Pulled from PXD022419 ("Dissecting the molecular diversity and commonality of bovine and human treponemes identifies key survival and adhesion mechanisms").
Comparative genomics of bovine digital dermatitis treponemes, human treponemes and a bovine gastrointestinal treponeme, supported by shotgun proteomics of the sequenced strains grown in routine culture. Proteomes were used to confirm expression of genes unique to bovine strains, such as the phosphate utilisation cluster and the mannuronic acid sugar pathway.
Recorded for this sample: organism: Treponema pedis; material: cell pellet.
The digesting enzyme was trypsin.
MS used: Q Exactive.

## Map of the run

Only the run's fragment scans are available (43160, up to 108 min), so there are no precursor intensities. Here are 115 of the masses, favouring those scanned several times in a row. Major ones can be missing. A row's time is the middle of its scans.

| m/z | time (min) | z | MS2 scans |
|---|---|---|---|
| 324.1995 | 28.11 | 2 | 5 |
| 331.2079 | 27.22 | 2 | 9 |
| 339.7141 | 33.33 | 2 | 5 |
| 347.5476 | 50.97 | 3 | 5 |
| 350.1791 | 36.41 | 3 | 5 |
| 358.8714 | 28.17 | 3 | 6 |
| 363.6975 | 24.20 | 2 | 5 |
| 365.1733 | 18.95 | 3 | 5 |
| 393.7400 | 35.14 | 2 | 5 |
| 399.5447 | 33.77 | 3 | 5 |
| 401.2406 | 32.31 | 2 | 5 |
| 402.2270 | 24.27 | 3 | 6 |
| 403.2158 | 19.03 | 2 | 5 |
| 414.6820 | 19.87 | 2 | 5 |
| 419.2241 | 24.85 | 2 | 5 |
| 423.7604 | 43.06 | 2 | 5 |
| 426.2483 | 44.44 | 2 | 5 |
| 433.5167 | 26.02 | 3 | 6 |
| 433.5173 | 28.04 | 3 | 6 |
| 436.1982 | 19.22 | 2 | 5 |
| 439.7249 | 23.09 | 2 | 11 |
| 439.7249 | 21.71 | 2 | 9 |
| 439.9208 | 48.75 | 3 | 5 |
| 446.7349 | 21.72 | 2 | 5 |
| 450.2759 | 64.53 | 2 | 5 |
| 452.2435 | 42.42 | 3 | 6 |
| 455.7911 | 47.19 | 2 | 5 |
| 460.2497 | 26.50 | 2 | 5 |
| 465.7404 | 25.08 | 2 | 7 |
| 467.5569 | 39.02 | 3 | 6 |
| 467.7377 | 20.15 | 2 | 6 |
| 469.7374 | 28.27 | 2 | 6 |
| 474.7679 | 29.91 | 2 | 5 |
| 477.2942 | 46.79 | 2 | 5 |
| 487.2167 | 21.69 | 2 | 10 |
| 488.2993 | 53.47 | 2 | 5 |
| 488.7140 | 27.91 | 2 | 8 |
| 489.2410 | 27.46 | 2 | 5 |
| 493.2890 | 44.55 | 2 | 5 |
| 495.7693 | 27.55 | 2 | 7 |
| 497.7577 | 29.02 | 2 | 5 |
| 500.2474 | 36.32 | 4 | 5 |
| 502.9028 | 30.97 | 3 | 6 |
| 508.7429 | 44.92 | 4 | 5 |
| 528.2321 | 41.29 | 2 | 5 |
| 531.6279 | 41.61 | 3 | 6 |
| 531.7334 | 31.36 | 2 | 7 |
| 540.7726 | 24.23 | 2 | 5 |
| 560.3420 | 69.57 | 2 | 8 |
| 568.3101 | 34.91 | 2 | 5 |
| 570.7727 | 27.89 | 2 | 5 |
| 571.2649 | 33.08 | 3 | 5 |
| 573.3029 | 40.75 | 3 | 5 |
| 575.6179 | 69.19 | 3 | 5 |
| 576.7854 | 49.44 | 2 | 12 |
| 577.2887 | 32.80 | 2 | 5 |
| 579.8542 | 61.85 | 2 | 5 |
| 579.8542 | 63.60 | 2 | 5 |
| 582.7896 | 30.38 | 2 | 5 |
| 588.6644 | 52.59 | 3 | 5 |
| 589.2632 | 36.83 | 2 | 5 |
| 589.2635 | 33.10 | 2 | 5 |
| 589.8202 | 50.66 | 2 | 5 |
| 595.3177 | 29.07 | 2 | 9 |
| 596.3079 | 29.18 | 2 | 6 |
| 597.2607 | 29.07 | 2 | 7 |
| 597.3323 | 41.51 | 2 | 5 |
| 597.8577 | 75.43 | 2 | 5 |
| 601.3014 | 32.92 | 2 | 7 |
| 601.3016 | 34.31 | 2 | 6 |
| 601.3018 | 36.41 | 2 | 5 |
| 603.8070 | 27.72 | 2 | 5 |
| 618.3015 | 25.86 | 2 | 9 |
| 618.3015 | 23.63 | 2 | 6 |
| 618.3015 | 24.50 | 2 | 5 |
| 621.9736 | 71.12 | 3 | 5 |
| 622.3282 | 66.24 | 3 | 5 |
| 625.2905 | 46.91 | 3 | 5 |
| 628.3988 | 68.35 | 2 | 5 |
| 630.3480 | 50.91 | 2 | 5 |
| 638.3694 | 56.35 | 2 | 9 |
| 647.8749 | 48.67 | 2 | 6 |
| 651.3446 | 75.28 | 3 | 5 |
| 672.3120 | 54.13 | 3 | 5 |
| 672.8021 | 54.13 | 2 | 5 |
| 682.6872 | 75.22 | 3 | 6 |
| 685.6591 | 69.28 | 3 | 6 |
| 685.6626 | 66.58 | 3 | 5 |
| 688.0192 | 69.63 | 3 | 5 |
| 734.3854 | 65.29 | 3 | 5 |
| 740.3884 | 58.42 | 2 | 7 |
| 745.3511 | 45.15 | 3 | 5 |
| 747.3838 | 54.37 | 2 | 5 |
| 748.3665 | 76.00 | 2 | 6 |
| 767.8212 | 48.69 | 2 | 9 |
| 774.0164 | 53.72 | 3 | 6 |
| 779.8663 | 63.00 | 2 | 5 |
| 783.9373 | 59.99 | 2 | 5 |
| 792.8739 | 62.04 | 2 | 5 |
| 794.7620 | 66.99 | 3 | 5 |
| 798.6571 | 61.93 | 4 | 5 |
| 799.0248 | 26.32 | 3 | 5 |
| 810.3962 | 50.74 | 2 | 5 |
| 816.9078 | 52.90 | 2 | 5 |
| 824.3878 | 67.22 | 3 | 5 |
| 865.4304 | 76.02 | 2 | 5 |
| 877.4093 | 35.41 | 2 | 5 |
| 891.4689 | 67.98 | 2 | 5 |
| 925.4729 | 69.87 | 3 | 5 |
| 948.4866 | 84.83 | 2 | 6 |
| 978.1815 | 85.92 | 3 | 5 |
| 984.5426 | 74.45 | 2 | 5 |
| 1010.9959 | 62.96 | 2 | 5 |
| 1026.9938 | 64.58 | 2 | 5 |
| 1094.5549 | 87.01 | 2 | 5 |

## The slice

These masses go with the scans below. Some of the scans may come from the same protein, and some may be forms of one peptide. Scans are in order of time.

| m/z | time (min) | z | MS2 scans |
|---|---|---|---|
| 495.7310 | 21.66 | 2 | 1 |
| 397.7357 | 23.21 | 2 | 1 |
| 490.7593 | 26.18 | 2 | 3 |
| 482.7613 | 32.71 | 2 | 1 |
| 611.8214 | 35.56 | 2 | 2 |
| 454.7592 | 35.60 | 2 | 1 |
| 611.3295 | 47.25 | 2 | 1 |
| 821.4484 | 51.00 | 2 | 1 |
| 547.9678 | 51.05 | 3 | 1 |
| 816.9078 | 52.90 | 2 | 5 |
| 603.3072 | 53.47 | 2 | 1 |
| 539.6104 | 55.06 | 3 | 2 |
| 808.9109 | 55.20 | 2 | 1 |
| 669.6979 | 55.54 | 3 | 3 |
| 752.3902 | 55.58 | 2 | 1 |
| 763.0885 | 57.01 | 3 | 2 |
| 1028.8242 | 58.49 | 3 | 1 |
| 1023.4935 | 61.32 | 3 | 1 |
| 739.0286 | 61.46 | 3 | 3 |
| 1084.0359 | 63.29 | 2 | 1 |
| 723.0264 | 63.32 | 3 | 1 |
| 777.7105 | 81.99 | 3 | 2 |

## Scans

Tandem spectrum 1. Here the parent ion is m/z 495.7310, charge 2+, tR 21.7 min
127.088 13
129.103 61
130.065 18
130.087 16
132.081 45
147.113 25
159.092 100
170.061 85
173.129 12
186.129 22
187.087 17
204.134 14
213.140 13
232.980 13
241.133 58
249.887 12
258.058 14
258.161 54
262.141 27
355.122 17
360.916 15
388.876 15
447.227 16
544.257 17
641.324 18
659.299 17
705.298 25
Best match: WVEENADK (confident, 99%)
Peak assignments: 129.103 (y1-H2O) | 130.087 (y1-NH3) | 147.113 (y1) | 159.092 (Imm-W) | 258.161 (a2) | 262.141 (y2) | 447.227 (y4) | 705.298 (y6)

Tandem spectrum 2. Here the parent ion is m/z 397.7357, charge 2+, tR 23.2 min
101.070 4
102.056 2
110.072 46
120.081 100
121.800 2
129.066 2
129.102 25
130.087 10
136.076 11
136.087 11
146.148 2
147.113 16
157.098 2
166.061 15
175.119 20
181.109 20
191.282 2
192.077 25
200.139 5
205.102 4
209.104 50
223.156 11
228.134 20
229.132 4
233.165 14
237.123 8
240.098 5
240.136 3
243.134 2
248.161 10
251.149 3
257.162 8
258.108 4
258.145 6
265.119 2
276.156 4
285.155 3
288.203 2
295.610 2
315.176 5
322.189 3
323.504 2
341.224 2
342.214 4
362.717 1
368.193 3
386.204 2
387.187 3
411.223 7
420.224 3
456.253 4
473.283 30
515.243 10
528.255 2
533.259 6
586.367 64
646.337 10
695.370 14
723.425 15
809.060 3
Best match: AHINLAR (probable, 95%)
Peak assignments: 110.072 (Imm-H) | 175.119 (y1) | 181.109 (a2) | 209.104 (b2) | 229.132 (y2-NH3) | 322.189 (b3) | 342.214 (y3-NH3) | 456.253 (y4-NH3) | 473.283 (y4) | 586.367 (y5) | 723.425 (y6)

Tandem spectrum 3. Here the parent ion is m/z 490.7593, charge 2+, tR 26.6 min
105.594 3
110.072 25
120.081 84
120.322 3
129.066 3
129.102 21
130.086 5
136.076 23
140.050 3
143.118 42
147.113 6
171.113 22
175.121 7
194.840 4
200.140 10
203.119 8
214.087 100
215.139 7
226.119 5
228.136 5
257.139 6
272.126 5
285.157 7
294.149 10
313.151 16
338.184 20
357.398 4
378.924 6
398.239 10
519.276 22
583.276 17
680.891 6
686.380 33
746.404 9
Best match: GLNITSTM(ox)K (confident, 99%)
Peak assignments: 129.102 (y1-H2O) | 130.086 (y1-NH3) | 143.118 (a2) | 147.113 (y1) | 171.113 (b2) | 285.157 (b3) | 294.149 (y2) | 398.239 (b4) | 519.276 (y5-CH4SO) | 583.276 (y5) | 746.404 (y7-CH4SO)

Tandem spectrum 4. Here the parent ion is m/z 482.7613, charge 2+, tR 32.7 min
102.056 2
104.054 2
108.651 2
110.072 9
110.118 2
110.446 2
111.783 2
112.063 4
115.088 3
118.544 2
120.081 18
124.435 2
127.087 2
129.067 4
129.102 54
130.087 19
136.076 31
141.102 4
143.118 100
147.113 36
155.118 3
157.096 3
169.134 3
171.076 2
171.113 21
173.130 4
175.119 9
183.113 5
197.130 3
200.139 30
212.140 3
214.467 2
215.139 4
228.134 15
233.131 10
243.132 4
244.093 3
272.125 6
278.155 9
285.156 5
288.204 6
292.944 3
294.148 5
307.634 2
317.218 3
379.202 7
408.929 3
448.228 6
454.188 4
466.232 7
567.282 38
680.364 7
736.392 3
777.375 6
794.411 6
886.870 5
Compared with scan 3, the neutral mass is about 16.00 Da lighter. Shared peaks include scan 3's b2, b3 and y1. Shifted by that mass: that scan's y2 to 278.155, y5 to 567.282.
Best match: GLNITSTMK (confident, 99%)
Peak assignments: 104.054 (Imm-M) | 129.102 (y1-H2O) | 130.087 (y1-NH3) | 143.118 (a2) | 147.113 (y1) | 171.113 (b2) | 197.130 (IT-H2O internal) | 200.139 (LN-CO internal) | 215.139 (IT internal) | 228.134 (LN internal) | 278.155 (y2) | 285.156 (b3) | 379.202 (y3) | 448.228 (y4-H2O) | 466.232 (y4) | 567.282 (y5) | 680.364 (y6) | 777.375 (y7-NH3) | 794.411 (y7)

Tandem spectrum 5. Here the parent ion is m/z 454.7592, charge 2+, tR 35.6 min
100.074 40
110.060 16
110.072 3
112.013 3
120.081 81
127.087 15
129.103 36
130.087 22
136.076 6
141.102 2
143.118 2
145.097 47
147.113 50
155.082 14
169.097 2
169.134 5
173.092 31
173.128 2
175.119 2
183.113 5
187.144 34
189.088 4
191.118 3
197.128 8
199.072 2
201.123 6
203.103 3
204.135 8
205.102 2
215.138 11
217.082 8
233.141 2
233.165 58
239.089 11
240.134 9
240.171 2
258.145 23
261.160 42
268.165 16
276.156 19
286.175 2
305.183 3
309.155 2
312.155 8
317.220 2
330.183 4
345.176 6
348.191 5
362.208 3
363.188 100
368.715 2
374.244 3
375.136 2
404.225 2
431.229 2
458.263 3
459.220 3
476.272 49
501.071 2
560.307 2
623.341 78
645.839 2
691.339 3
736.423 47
Best match: ATLFISEK (confident, 99%)
Peak assignments: 120.081 (Imm-F) | 129.103 (y1-H2O) | 130.087 (y1-NH3) | 145.097 (a2) | 147.113 (y1) | 155.082 (b2-H2O) | 173.092 (b2) | 173.128 (IS-CO internal) | 183.113 (IS-H2O internal) | 187.144 (TL-CO internal) | 189.088 (SE-CO internal) | 197.128 (TL-H2O internal) | 199.072 (SE-H2O internal) | 201.123 (IS internal) | 215.138 (TL internal) | 217.082 (SE internal) | 233.165 (LF-CO internal) | 258.145 (y2-H2O) | 261.160 (LF internal) | 268.165 (b3-H2O) | 276.156 (y2) | 286.175 (b3) | 330.183 (FIS-H2O internal) | 345.176 (y3-H2O) | 348.191 (FIS internal) | 362.208 (TLF internal) | 363.188 (y3) | 368.715 (y6^2) | 374.244 (LFI internal) | 458.263 (y4-H2O) | 476.272 (y4) | 623.341 (y5) | 736.423 (y6)

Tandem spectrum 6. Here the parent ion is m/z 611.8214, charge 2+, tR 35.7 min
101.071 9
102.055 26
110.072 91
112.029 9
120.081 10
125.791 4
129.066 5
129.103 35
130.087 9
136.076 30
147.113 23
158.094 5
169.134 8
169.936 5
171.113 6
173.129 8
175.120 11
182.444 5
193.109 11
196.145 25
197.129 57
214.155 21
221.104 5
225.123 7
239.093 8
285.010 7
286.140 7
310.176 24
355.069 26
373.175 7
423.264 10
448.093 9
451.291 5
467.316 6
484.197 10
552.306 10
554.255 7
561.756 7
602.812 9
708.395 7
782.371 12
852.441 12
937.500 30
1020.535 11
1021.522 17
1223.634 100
Best match: QLEGSGVELYK (confident, 99%)
Peak assignments: 101.071 (a1) | 102.055 (Imm-E) | 129.103 (y1-H2O) | 130.087 (y1-NH3) | 136.076 (Imm-Y) | 147.113 (y1) | 214.155 (a2) | 225.123 (b2-NH3) | 286.140 (GVE internal) | 310.176 (y2) | 373.175 (SGVE internal) | 423.264 (y3) | 552.306 (y4) | 554.255 (b6-H2O) | 602.812 (p-H2O^2) | 708.395 (y6) | 782.371 (b8-H2O) | 852.441 (y8)

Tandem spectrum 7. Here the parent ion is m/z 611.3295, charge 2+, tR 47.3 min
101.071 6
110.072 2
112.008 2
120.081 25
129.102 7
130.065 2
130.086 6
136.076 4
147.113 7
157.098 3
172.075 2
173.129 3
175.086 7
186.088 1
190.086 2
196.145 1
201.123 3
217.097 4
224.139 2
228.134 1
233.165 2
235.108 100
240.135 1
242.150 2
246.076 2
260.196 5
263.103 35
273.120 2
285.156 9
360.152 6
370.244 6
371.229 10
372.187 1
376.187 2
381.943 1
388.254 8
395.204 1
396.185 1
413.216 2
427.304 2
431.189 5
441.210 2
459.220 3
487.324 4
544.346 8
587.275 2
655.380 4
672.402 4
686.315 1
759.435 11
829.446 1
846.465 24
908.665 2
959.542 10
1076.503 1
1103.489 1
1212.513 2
Best match: DFLSSQGVQIK (confident, 99%)
Peak assignments: 101.071 (Imm-Q) | 120.081 (Imm-F) | 129.102 (y1-H2O) | 130.086 (y1-NH3) | 147.113 (y1) | 157.098 (GV internal) | 173.129 (LS-CO internal) | 186.088 (QG internal) | 201.123 (LS internal) | 228.134 (VQ internal) | 235.108 (a2) | 242.150 (QI internal) | 260.196 (y2) | 263.103 (b2) | 273.120 (SQG internal) | 285.156 (QGV internal) | 360.152 (SSQG internal) | 370.244 (y3-H2O) | 371.229 (y3-NH3) | 372.187 (SQGV internal) | 376.187 (b3) | 388.254 (y3) | 413.216 (QGVQ internal) | 487.324 (y4) | 544.346 (y5) | 655.380 (y6-NH3) | 672.402 (y6) | 759.435 (y7) | 829.446 (y8-NH3) | 846.465 (y8) | 959.542 (y9)

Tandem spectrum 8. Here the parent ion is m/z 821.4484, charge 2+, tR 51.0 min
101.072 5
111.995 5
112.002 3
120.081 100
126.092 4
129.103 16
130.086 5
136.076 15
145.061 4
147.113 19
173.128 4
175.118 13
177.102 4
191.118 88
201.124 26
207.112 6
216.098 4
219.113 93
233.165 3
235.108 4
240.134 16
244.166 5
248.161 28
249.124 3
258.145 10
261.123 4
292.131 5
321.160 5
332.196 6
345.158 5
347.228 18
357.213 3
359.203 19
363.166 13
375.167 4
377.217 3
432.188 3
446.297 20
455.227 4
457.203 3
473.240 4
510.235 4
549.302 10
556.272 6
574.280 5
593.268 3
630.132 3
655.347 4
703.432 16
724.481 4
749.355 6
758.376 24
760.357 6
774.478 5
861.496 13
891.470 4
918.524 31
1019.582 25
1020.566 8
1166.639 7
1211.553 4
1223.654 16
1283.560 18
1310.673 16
Best match: AFISGFTGSAGTVVVTK (confident, 99%)
Peak assignments: 120.081 (Imm-F) | 129.103 (y1-H2O) | 130.086 (y1-NH3) | 145.061 (SG internal) | 147.113 (y1) | 173.128 (IS-CO internal) | 191.118 (a2) | 201.124 (IS internal) | 216.098 (GSA internal) | 219.113 (b2) | 240.134 (ISG-H2O internal) | 248.161 (y2) | 249.124 (FT internal) | 258.145 (ISG internal) | 292.131 (SGF internal) | 332.196 (b3) | 347.228 (y3) | 357.213 (GTVV internal) | 363.166 (GFTG internal) | 446.297 (y4) | 703.432 (y7) | 774.478 (y8) | 861.496 (y9) | 918.524 (y10) | 1019.582 (y11) | 1166.639 (y12) | 1223.654 (y13) | 1310.673 (y14)

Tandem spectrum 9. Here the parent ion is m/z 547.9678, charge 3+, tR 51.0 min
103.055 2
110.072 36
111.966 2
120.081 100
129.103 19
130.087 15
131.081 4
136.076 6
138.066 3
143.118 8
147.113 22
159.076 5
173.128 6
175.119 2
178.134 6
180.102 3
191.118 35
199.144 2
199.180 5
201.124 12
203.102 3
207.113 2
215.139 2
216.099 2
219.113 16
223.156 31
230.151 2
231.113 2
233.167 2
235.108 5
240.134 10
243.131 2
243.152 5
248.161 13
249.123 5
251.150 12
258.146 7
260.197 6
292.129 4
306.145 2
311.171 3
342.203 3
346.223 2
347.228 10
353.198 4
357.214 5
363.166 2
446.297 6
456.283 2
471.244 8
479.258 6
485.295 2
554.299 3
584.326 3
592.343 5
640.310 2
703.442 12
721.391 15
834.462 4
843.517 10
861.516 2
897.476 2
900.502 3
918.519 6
The same neutral mass as scan 8, at another charge and at about the same time. The peaks in common include that scan's b2, y1, y2, y3, y4, y7, y9 and y10.
Best match: AFISGFTGSAGTVVVTK (confident, 99%)
Peak assignments: 120.081 (Imm-F) | 129.103 (y1-H2O) | 130.087 (y1-NH3) | 131.081 (TG-CO internal) | 147.113 (y1) | 159.076 (TG internal) | 173.128 (IS-CO internal) | 191.118 (a2) | 199.144 (VV internal) | 201.124 (IS internal) | 215.139 (y4-NH3^2) | 216.099 (GSA internal) | 219.113 (b2) | 230.151 (y2-H2O) | 231.113 (FT-H2O internal) | 240.134 (ISG-H2O internal) | 248.161 (y2) | 249.123 (FT internal) | 258.146 (ISG internal) | 292.129 (SGF internal) | 306.145 (GFT internal) | 347.228 (y3) | 357.214 (GTVV internal) | 363.166 (GFTG internal) | 446.297 (y4) | 703.442 (y7) | 861.516 (y9) | 918.519 (y10)
Probably co-isolated: HILDIELLK/2 at m/z 547.34, with 251.150 (b2) | 260.197 (y2) | 479.258 (b4) | 592.343 (b5) | 721.391 (b6) | 843.517 (y7)

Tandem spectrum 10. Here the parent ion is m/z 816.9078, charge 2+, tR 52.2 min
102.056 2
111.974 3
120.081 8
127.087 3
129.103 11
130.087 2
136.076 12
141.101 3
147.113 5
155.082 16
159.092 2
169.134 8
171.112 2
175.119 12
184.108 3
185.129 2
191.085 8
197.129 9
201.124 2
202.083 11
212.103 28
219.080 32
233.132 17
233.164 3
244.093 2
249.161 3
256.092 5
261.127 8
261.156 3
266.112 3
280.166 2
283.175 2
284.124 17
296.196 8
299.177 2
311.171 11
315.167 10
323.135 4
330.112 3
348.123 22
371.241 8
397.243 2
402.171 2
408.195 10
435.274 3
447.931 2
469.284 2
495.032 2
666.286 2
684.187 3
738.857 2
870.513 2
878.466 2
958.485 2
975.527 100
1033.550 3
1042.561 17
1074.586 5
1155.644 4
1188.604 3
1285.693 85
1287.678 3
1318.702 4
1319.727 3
Best match: M(ox)AEPNVPTVNEFLR (confident, 99%)
Peak assignments: 102.056 (Imm-E) | 120.081 (Imm-F) | 155.082 (b2-CH4SO) | 169.134 (VP-CO internal) | 175.119 (y1) | 184.108 (PN-CO internal) | 191.085 (a2) | 197.129 (VP internal) | 201.124 (TV internal) | 212.103 (PN internal) | 219.080 (b2) | 244.093 (NE internal) | 284.124 (b3-CH4SO) | 311.171 (PNV internal) | 315.167 (TVN internal) | 330.112 (b3-H2O) | 348.123 (b3) | 397.243 (VPTV internal) | 435.274 (y3) | 878.466 (y7) | 975.527 (y8) | 1074.586 (y9) | 1285.693 (y11)

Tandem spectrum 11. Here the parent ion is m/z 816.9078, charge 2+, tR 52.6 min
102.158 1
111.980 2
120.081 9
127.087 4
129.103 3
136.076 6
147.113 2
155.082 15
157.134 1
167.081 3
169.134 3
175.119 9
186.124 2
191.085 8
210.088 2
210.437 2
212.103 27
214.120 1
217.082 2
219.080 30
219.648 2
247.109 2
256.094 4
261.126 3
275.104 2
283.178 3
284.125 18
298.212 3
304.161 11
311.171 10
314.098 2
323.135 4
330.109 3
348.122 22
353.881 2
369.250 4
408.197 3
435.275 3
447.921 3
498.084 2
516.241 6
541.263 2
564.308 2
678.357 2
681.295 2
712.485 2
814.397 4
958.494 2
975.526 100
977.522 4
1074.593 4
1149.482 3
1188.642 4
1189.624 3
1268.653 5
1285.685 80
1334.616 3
Same precursor as scan 10 and at about the same time. Shared peaks include that scan's b2, b3, y1, y3, y8, y9 and y11.
Best match: M(ox)AEPNVPTVNEFLR (confident, 99%)
Peak assignments: 120.081 (Imm-F) | 155.082 (b2-CH4SO) | 175.119 (y1) | 186.124 (NV-CO internal) | 191.085 (a2) | 212.103 (PN internal) | 214.120 (NV internal) | 219.080 (b2) | 284.125 (b3-CH4SO) | 311.171 (PNV internal) | 330.109 (b3-H2O) | 348.122 (b3) | 435.275 (y3) | 541.263 (PTVNE internal) | 564.308 (y4) | 678.357 (y5) | 958.494 (y8-NH3) | 975.526 (y8) | 1074.593 (y9) | 1188.642 (y10) | 1268.653 (y11-NH3) | 1285.685 (y11)

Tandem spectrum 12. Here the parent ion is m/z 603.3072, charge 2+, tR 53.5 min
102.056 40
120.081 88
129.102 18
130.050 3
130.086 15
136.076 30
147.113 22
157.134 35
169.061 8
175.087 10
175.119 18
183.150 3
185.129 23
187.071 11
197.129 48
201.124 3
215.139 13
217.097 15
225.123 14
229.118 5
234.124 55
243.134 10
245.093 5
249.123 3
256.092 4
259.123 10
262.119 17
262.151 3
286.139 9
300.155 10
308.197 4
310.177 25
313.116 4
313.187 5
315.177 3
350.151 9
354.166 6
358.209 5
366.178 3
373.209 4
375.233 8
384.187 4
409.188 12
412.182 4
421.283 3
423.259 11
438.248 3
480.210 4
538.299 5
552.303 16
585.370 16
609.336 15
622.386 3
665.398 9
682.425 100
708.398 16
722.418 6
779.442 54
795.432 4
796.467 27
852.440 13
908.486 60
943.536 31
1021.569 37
Against scan 6, the neutral mass is about 17.03 Da lighter. Shared peaks include that scan's y1, y2, y3, y4, y6 and y8.
Best match: (pyro)-QLEGSGVELYK (confident, 99%)
Peak assignments: 102.056 (Imm-E) | 129.102 (y1-H2O) | 130.086 (y1-NH3) | 136.076 (Imm-Y) | 147.113 (y1) | 197.129 (a2) | 225.123 (b2) | 286.139 (GVE internal) | 300.155 (LEG internal) | 310.177 (y2) | 354.166 (b3) | 423.259 (y3) | 480.210 (b5-H2O) | 552.303 (y4) | 708.398 (y6) | 795.432 (y7) | 852.440 (y8)
Probably co-isolated: AIIEGLAYSLR/2 at m/z 603.35, with 175.119 (y1) | 185.129 (b2) | 375.233 (y3) | 538.299 (y4) | 609.336 (y5) | 722.418 (y6) | 779.442 (y7) | 908.486 (y8) | 1021.569 (y9)

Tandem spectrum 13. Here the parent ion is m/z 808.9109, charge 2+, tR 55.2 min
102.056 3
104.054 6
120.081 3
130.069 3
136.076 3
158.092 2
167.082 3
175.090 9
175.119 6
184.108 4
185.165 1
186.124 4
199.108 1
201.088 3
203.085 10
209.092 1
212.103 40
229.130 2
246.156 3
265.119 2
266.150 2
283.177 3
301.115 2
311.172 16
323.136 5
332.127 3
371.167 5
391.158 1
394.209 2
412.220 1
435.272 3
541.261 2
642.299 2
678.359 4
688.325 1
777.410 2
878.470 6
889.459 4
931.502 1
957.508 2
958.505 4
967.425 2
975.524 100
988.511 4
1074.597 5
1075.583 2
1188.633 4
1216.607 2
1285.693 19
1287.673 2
Relative to scan 10, the neutral mass is about 15.99 Da lighter. The peaks in common include scan 10's y1, y3, y7, y8, y9 and y11. Moved by the same mass: that scan's b2 to 203.085, b3 to 332.127.
Best match: MAEPNVPTVNEFLR (confident, 99%)
Peak assignments: 102.056 (Imm-E) | 104.054 (Imm-M) | 120.081 (Imm-F) | 158.092 (y1-NH3) | 175.090 (a2) | 175.119 (y1) | 184.108 (PN-CO internal) | 199.108 (PT internal) | 201.088 (AE internal) | 203.085 (b2) | 212.103 (PN internal) | 311.172 (PNV internal) | 332.127 (b3) | 412.220 (NVPT internal) | 435.272 (y3) | 541.261 (PTVNE internal) | 642.299 (b6) | 678.359 (y5) | 878.470 (y7) | 958.505 (y8-NH3) | 975.524 (y8) | 1074.597 (y9) | 1188.633 (y10) | 1285.693 (y11)

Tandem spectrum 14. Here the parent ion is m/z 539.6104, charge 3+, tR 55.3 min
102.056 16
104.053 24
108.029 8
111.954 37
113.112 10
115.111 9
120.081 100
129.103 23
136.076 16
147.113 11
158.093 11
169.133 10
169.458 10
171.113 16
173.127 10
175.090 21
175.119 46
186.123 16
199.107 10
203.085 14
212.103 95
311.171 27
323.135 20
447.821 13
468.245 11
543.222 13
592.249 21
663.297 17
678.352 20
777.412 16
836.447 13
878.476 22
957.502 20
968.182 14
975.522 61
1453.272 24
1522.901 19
Same neutral mass as scan 13, in a different charge state and at about the same time. Recurring here: that scan's b2, y1, y5, y7 and y8.
Best match: MAEPNVPTVNEFLR (confident, 99%)
Peak assignments: 102.056 (Imm-E) | 104.053 (Imm-M) | 120.081 (Imm-F) | 158.093 (y1-NH3) | 171.113 (PT-CO internal) | 175.090 (a2) | 175.119 (y1) | 199.107 (PT internal) | 203.085 (b2) | 212.103 (PN internal) | 311.171 (PNV internal) | 543.222 (b5) | 678.352 (y5) | 777.412 (y6) | 878.476 (y7) | 957.502 (y8-H2O) | 975.522 (y8)

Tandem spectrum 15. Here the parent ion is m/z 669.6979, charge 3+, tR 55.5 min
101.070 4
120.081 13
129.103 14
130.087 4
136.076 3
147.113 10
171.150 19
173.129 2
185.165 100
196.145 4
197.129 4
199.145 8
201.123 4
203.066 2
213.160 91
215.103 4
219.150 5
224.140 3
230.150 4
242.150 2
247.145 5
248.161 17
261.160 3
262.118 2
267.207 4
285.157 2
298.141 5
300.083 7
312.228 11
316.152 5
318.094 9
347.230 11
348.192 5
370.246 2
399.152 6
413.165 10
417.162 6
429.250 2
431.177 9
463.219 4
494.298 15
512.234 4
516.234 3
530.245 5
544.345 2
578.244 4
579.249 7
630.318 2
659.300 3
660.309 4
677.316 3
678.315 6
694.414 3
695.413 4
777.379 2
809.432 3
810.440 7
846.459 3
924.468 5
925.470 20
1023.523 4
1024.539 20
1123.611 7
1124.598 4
Against scan 7, this peptide measures about 785.43 Da heavier. The peaks in common include scan 7's y1, y5 and y8.
Best match: QLTSEVKDFLSSQGVQIK (possible, 60%)
Peak assignments: 101.070 (a1) | 120.081 (Imm-F) | 129.103 (y1-H2O) | 130.087 (y1-NH3) | 147.113 (y1) | 224.140 (b2-H2O) | 242.150 (b2) | 370.246 (y3-H2O) | 544.345 (y5) | 846.459 (y8)

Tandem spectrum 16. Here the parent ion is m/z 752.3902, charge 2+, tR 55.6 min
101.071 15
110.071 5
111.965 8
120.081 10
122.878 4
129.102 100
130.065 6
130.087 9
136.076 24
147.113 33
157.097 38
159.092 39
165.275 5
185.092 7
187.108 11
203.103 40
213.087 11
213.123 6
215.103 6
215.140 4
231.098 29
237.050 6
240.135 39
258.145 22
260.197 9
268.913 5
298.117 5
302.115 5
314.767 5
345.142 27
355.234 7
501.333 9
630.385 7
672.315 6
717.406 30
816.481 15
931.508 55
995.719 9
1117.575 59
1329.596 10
Best match: GVTEWDVSEQLLK (confident, 99%)
Peak assignments: 101.071 (Imm-Q) | 129.102 (a2) | 130.087 (y1-NH3) | 147.113 (y1) | 157.097 (b2) | 159.092 (Imm-W) | 187.108 (VS internal) | 203.103 (TE-CO internal) | 213.087 (TE-H2O internal) | 215.103 (DV internal) | 231.098 (TE internal) | 240.135 (b3-H2O) | 258.145 (b3) | 260.197 (y2) | 302.115 (WD internal) | 345.142 (SEQ internal) | 355.234 (QLL internal) | 501.333 (y4) | 630.385 (y5) | 717.406 (y6) | 816.481 (y7) | 931.508 (y8) | 1117.575 (y9)

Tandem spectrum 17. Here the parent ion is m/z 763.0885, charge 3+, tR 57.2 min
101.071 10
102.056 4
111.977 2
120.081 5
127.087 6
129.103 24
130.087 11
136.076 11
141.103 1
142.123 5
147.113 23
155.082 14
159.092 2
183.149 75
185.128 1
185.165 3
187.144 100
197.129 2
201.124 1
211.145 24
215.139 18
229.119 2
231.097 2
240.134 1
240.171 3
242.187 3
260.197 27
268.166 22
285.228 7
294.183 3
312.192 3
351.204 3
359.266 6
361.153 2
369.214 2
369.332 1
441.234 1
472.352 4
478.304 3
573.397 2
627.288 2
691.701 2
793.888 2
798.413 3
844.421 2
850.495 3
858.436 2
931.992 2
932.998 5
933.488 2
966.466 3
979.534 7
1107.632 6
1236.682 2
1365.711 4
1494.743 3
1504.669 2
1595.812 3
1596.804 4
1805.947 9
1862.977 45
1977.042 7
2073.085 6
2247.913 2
Best match: TIPLGPLTEEEKENYTLVLK (confident, 99%)
Peak assignments: 102.056 (Imm-E) | 127.087 (GP-CO internal) | 129.103 (y1-H2O) | 130.087 (y1-NH3) | 136.076 (Imm-Y) | 147.113 (y1) | 155.082 (GP internal) | 183.149 (IP-CO internal) | 187.144 (a2) | 197.129 (b2-H2O) | 211.145 (IP internal) | 215.139 (b2) | 231.097 (TE internal) | 242.187 (y2-H2O) | 260.197 (y2) | 268.166 (PLG internal) | 294.183 (b3-H2O) | 312.192 (b3) | 359.266 (y3) | 369.214 (GPLT internal) | 441.234 (PLTE internal) | 472.352 (y4) | 478.304 (PLGPL internal) | 573.397 (y5) | 798.413 (y13^2) | 850.495 (y7) | 931.992 (y16^2) | 979.534 (y8) | 1107.632 (y9) | 1236.682 (y10) | 1365.711 (y11) | 1595.812 (y13) | 1596.804 (y13+i) | 1805.947 (y15) | 1862.977 (y16) | 2073.085 (y18)

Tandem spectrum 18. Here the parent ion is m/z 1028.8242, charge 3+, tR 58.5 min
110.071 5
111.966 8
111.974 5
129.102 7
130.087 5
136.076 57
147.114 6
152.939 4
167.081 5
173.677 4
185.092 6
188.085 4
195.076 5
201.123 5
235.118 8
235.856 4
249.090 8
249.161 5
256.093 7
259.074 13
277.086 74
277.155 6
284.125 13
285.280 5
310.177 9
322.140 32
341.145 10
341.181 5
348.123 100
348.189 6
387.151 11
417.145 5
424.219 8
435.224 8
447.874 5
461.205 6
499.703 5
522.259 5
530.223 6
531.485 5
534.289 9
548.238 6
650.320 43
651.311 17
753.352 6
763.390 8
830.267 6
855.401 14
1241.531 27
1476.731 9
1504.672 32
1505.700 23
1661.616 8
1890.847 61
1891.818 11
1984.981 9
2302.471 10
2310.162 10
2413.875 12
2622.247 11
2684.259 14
Best match: M(ox)EALSLSAYLVPSSDPHQSEYLPENYK (probable, 90%)
Peak assignments: 110.071 (Imm-H) | 129.102 (y1-H2O) | 130.087 (y1-NH3) | 136.076 (Imm-Y) | 147.114 (y1) | 167.081 (PS-H2O internal) | 185.092 (PS internal) | 201.123 (LS internal) | 235.118 (PH internal) | 249.090 (a2) | 249.161 (YL-CO internal) | 259.074 (b2-H2O) | 277.086 (b2) | 277.155 (YL internal) | 284.125 (b3-CH4SO) | 310.177 (y2) | 322.140 (SAY internal) | 341.145 (PEN internal) | 348.123 (b3) | 348.189 (AYL internal) | 387.151 (PSSD internal) | 424.219 (y3) | 435.224 (LSAY internal) | 461.205 (b4) | 530.223 (b5-H2O) | 548.238 (b5) | 650.320 (y5) | 763.390 (y6) | 1890.847 (y16)

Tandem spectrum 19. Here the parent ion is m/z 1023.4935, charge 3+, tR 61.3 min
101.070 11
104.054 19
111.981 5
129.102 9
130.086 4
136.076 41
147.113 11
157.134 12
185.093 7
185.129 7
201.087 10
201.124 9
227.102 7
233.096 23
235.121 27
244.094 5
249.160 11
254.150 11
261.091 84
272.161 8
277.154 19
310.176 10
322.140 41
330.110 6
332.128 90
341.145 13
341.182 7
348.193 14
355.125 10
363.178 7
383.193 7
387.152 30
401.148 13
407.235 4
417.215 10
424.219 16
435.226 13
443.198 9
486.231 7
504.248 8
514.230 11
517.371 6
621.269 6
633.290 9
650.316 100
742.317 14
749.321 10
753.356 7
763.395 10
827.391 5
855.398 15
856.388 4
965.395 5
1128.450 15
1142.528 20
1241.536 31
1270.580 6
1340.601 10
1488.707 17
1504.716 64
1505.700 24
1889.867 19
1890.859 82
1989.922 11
Compared with scan 18, the neutral mass is about 15.99 Da lighter. Recurring here: that scan's y1, y2, y3, y5, y6 and y16. Shifted by that mass: scan 18's b2 to 261.091, b3 to 332.128.
Best match: MEALSLSAYLVPSSDPHQSEYLPENYK (probable, 90%)
Peak assignments: 101.070 (Imm-Q) | 104.054 (Imm-M) | 129.102 (y1-H2O) | 130.086 (y1-NH3) | 136.076 (Imm-Y) | 147.113 (y1) | 157.134 (AL-CO internal) | 185.093 (PS internal) | 185.129 (AL internal) | 201.087 (EA internal) | 201.124 (LS internal) | 227.102 (PE internal) | 233.096 (a2) | 235.121 (PH internal) | 244.094 (EN internal) | 249.160 (YL-CO internal) | 254.150 (ALS-H2O internal) | 261.091 (b2) | 272.161 (ALS internal) | 277.154 (YL internal) | 310.176 (y2) | 322.140 (SAY internal) | 332.128 (b3) | 341.145 (PEN internal) | 348.193 (AYL internal) | 363.178 (PHQ internal) | 387.152 (PSSD internal) | 424.219 (y3) | 435.226 (LSAY internal) | 514.230 (b5-H2O) | 633.290 (y5-NH3) | 650.316 (y5) | 742.317 (PHQSEY internal) | 763.395 (y6) | 1142.528 (y9) | 1270.580 (y10) | 1504.716 (y12) | 1890.859 (y16) | 1989.922 (y17)

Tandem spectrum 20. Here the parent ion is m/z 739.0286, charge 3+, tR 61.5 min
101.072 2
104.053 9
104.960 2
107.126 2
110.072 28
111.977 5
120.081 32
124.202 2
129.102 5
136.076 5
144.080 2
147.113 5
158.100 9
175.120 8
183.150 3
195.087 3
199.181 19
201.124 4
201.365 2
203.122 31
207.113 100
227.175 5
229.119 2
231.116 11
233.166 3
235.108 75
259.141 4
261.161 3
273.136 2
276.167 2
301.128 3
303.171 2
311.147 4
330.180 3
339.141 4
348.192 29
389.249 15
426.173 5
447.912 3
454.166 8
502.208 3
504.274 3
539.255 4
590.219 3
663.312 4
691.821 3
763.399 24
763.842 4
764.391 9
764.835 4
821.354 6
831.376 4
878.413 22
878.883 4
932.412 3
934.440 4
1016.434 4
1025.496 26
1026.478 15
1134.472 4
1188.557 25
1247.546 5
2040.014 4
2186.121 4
Best match: SFLLLDSGGHYFDGTTDITR (confident, 99%)
Peak assignments: 110.072 (Imm-H) | 120.081 (Imm-F) | 136.076 (Imm-Y) | 175.120 (y1) | 195.087 (GH internal) | 199.181 (LL-CO internal) | 201.124 (LD-CO internal) | 207.113 (a2) | 227.175 (LL internal) | 229.119 (LD internal) | 233.166 (FL-CO internal) | 235.108 (b2) | 259.141 (y2-NH3) | 261.161 (FL internal) | 273.136 (HY-CO internal) | 276.167 (y2) | 301.128 (HY internal) | 303.171 (y5^2) | 330.180 (b3-H2O) | 339.141 (SGGH internal) | 348.192 (b3) | 389.249 (y3) | 504.274 (y4) | 663.312 (y11^2) | 691.821 (y12^2) | 763.399 (y7) | 763.842 (y14^2) | 821.354 (y15^2) | 878.413 (y8) | 934.440 (y17^2) | 1025.496 (y9) | 1188.557 (y10)

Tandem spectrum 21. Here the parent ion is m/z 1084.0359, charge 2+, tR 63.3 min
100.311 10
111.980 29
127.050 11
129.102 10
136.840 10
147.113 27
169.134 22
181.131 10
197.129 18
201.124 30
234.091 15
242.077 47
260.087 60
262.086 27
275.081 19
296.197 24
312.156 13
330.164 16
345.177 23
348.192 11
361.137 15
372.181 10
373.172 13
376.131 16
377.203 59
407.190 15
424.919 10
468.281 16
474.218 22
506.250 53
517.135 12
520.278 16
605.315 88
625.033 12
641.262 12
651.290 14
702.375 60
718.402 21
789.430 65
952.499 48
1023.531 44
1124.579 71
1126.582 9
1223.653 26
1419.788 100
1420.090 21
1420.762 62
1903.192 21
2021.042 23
Best match: GSDITC(cam)NPVVTAYAIVETEK (confident, 99%)
Peak assignments: 127.050 (b2-H2O) | 129.102 (y1-H2O) | 147.113 (y1) | 169.134 (PV-CO internal) | 197.129 (PV internal) | 201.124 (VT internal) | 234.091 (TC(cam)-CO internal) | 242.077 (b3-H2O) | 260.087 (b3) | 262.086 (TC(cam) internal) | 275.081 (C(cam)N internal) | 296.197 (PVV internal) | 312.156 (DIT-H2O internal) | 330.164 (DIT internal) | 345.177 (a4) | 348.192 (YAI internal) | 373.172 (b4) | 376.131 (TC(cam)N internal) | 377.203 (y3) | 407.190 (TAYA internal) | 468.281 (PVVTA internal) | 474.218 (b5) | 506.250 (y4) | 605.315 (y5) | 718.402 (y6) | 789.430 (y7) | 952.499 (y8) | 1023.531 (y9) | 1124.579 (y10) | 1223.653 (y11) | 1419.788 (y13)

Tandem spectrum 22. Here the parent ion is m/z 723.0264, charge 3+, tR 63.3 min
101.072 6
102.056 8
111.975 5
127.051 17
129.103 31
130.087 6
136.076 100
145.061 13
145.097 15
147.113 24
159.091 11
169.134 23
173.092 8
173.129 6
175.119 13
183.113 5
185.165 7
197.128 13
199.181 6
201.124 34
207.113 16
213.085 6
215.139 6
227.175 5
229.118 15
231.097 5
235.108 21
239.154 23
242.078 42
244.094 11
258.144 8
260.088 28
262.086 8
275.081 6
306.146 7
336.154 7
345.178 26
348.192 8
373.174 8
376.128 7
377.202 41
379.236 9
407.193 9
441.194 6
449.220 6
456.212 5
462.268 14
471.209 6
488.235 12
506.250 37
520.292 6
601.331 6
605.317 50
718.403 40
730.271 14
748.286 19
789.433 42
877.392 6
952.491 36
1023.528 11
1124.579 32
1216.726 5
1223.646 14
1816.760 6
Same neutral mass as scan 21, at another charge and at about the same time. The peaks in common include that scan's y4, y5, y6, y7, y8, y9, y10 and y11.
Best match: GSDITC(cam)NPVVTAYAIVETEK (confident, 99%)
Peak assignments: 102.056 (Imm-E) | 127.051 (b2-H2O) | 129.103 (y1-H2O) | 130.087 (y1-NH3) | 136.076 (Imm-Y) | 145.061 (b2) | 145.097 (TA-CO internal) | 147.113 (y1) | 169.134 (PV-CO internal) | 173.092 (TA internal) | 173.129 (VT-CO internal) | 183.113 (VT-H2O internal) | 197.128 (PV internal) | 201.124 (VT internal) | 207.113 (AY-CO internal) | 213.085 (ET-H2O internal) | 215.139 (IT internal) | 229.118 (DI internal) | 231.097 (ET internal) | 235.108 (AY internal) | 242.078 (b3-H2O) | 258.144 (y2-H2O) | 260.088 (b3) | 262.086 (TC(cam) internal) | 275.081 (C(cam)N internal) | 306.146 (AYA internal) | 336.154 (TAY internal) | 345.178 (a4) | 348.192 (YAI internal) | 373.174 (b4) | 376.128 (TC(cam)N internal) | 377.202 (y3) | 407.193 (TAYA internal) | 456.212 (b5-H2O) | 488.235 (y4-H2O) | 506.250 (y4) | 605.317 (y5) | 718.403 (y6) | 730.271 (b7-H2O) | 748.286 (b7) | 789.433 (y7) | 952.491 (y8) | 1023.528 (y9) | 1124.579 (y10) | 1223.646 (y11)

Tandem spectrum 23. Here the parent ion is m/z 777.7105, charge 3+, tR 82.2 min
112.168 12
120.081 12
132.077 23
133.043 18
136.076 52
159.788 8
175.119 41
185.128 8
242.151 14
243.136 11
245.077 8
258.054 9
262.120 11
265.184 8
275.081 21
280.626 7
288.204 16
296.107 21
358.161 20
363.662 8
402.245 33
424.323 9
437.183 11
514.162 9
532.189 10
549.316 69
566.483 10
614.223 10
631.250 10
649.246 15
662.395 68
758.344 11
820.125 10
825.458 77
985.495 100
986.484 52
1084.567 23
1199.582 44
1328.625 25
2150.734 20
Best match: NC(cam)SSTVIGALEDVC(cam)YLFNIR (confident, 99%)
Peak assignments: 120.081 (Imm-F) | 133.043 (Imm-C(cam)) | 136.076 (Imm-Y) | 175.119 (y1) | 185.128 (AL internal) | 242.151 (IGA internal) | 243.136 (LE internal) | 245.077 (ED internal) | 258.054 (b2-NH3) | 262.120 (FN internal) | 275.081 (b2) | 288.204 (y2) | 358.161 (LED internal) | 402.245 (y3) | 437.183 (C(cam)YL internal) | 532.189 (b5-H2O) | 549.316 (y4) | 631.250 (b6-H2O) | 662.395 (y5) | 825.458 (y6) | 985.495 (y7) | 1084.567 (y8) | 1199.582 (y9) | 1328.625 (y10)

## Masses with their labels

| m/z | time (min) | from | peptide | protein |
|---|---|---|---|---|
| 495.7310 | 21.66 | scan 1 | WVEENADK | Peptidase, M24 (S6A0D7) |
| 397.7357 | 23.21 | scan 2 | AHINLAR | Peptidase, M24 (S6A0D7) |
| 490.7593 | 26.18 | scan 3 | GLNITSTM(ox)K | Peptidase, M24 (S6A0D7) |
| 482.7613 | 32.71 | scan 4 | GLNITSTMK | Peptidase, M24 (S6A0D7) |
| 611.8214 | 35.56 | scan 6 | QLEGSGVELYK | Peptidase, M24 (S6A0D7) |
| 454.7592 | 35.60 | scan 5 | ATLFISEK | Peptidase, M24 (S6A0D7) |
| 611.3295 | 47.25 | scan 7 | DFLSSQGVQIK | Peptidase, M24 (S6A0D7) |
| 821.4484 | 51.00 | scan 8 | AFISGFTGSAGTVVVTK | Peptidase, M24 (S6A0D7) |
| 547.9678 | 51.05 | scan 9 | AFISGFTGSAGTVVVTK | Peptidase, M24 (S6A0D7) |
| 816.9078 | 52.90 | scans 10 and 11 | M(ox)AEPNVPTVNEFLR | Peptidase, M24 (S6A0D7) |
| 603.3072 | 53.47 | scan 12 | (pyro)-QLEGSGVELYK | Peptidase, M24 (S6A0D7) |
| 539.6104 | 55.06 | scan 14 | MAEPNVPTVNEFLR | Peptidase, M24 (S6A0D7) |
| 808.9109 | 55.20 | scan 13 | MAEPNVPTVNEFLR | Peptidase, M24 (S6A0D7) |
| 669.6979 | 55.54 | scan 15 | QLTSEVKDFLSSQGVQIK (uncertain) | Peptidase, M24 (S6A0D7), if the peptide is right |
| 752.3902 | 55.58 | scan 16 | GVTEWDVSEQLLK | Peptidase, M24 (S6A0D7) |
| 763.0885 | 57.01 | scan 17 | TIPLGPLTEEEKENYTLVLK | Peptidase, M24 (S6A0D7) |
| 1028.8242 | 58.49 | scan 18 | M(ox)EALSLSAYLVPSSDPHQSEYLPENYK | Peptidase, M24 (S6A0D7) |
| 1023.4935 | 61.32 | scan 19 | MEALSLSAYLVPSSDPHQSEYLPENYK | Peptidase, M24 (S6A0D7) |
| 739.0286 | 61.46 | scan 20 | SFLLLDSGGHYFDGTTDITR | Peptidase, M24 (S6A0D7) |
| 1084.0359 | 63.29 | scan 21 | GSDITC(cam)NPVVTAYAIVETEK | Peptidase, M24 (S6A0D7) |
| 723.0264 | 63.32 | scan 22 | GSDITC(cam)NPVVTAYAIVETEK | Peptidase, M24 (S6A0D7) |
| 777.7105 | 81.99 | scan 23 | NC(cam)SSTVIGALEDVC(cam)YLFNIR | Peptidase, M24 (S6A0D7) |

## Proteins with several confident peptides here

- Scans 1, 2, 3, 4, 5, 6, 7, 8, 9, 10, 11, 12, 13, 14, 16, 17, 18, 19, 20, 21, 22 and 23: 14 peptides of Peptidase, M24 (TPE_1651, S6A0D7, Treponema pedis). These scans cover residues 18-44, 47-63, 81-105, 187-234, 242-252, 290-298, 326-346 and 388-434 of its 589 residues. Scan 15 may belong here too.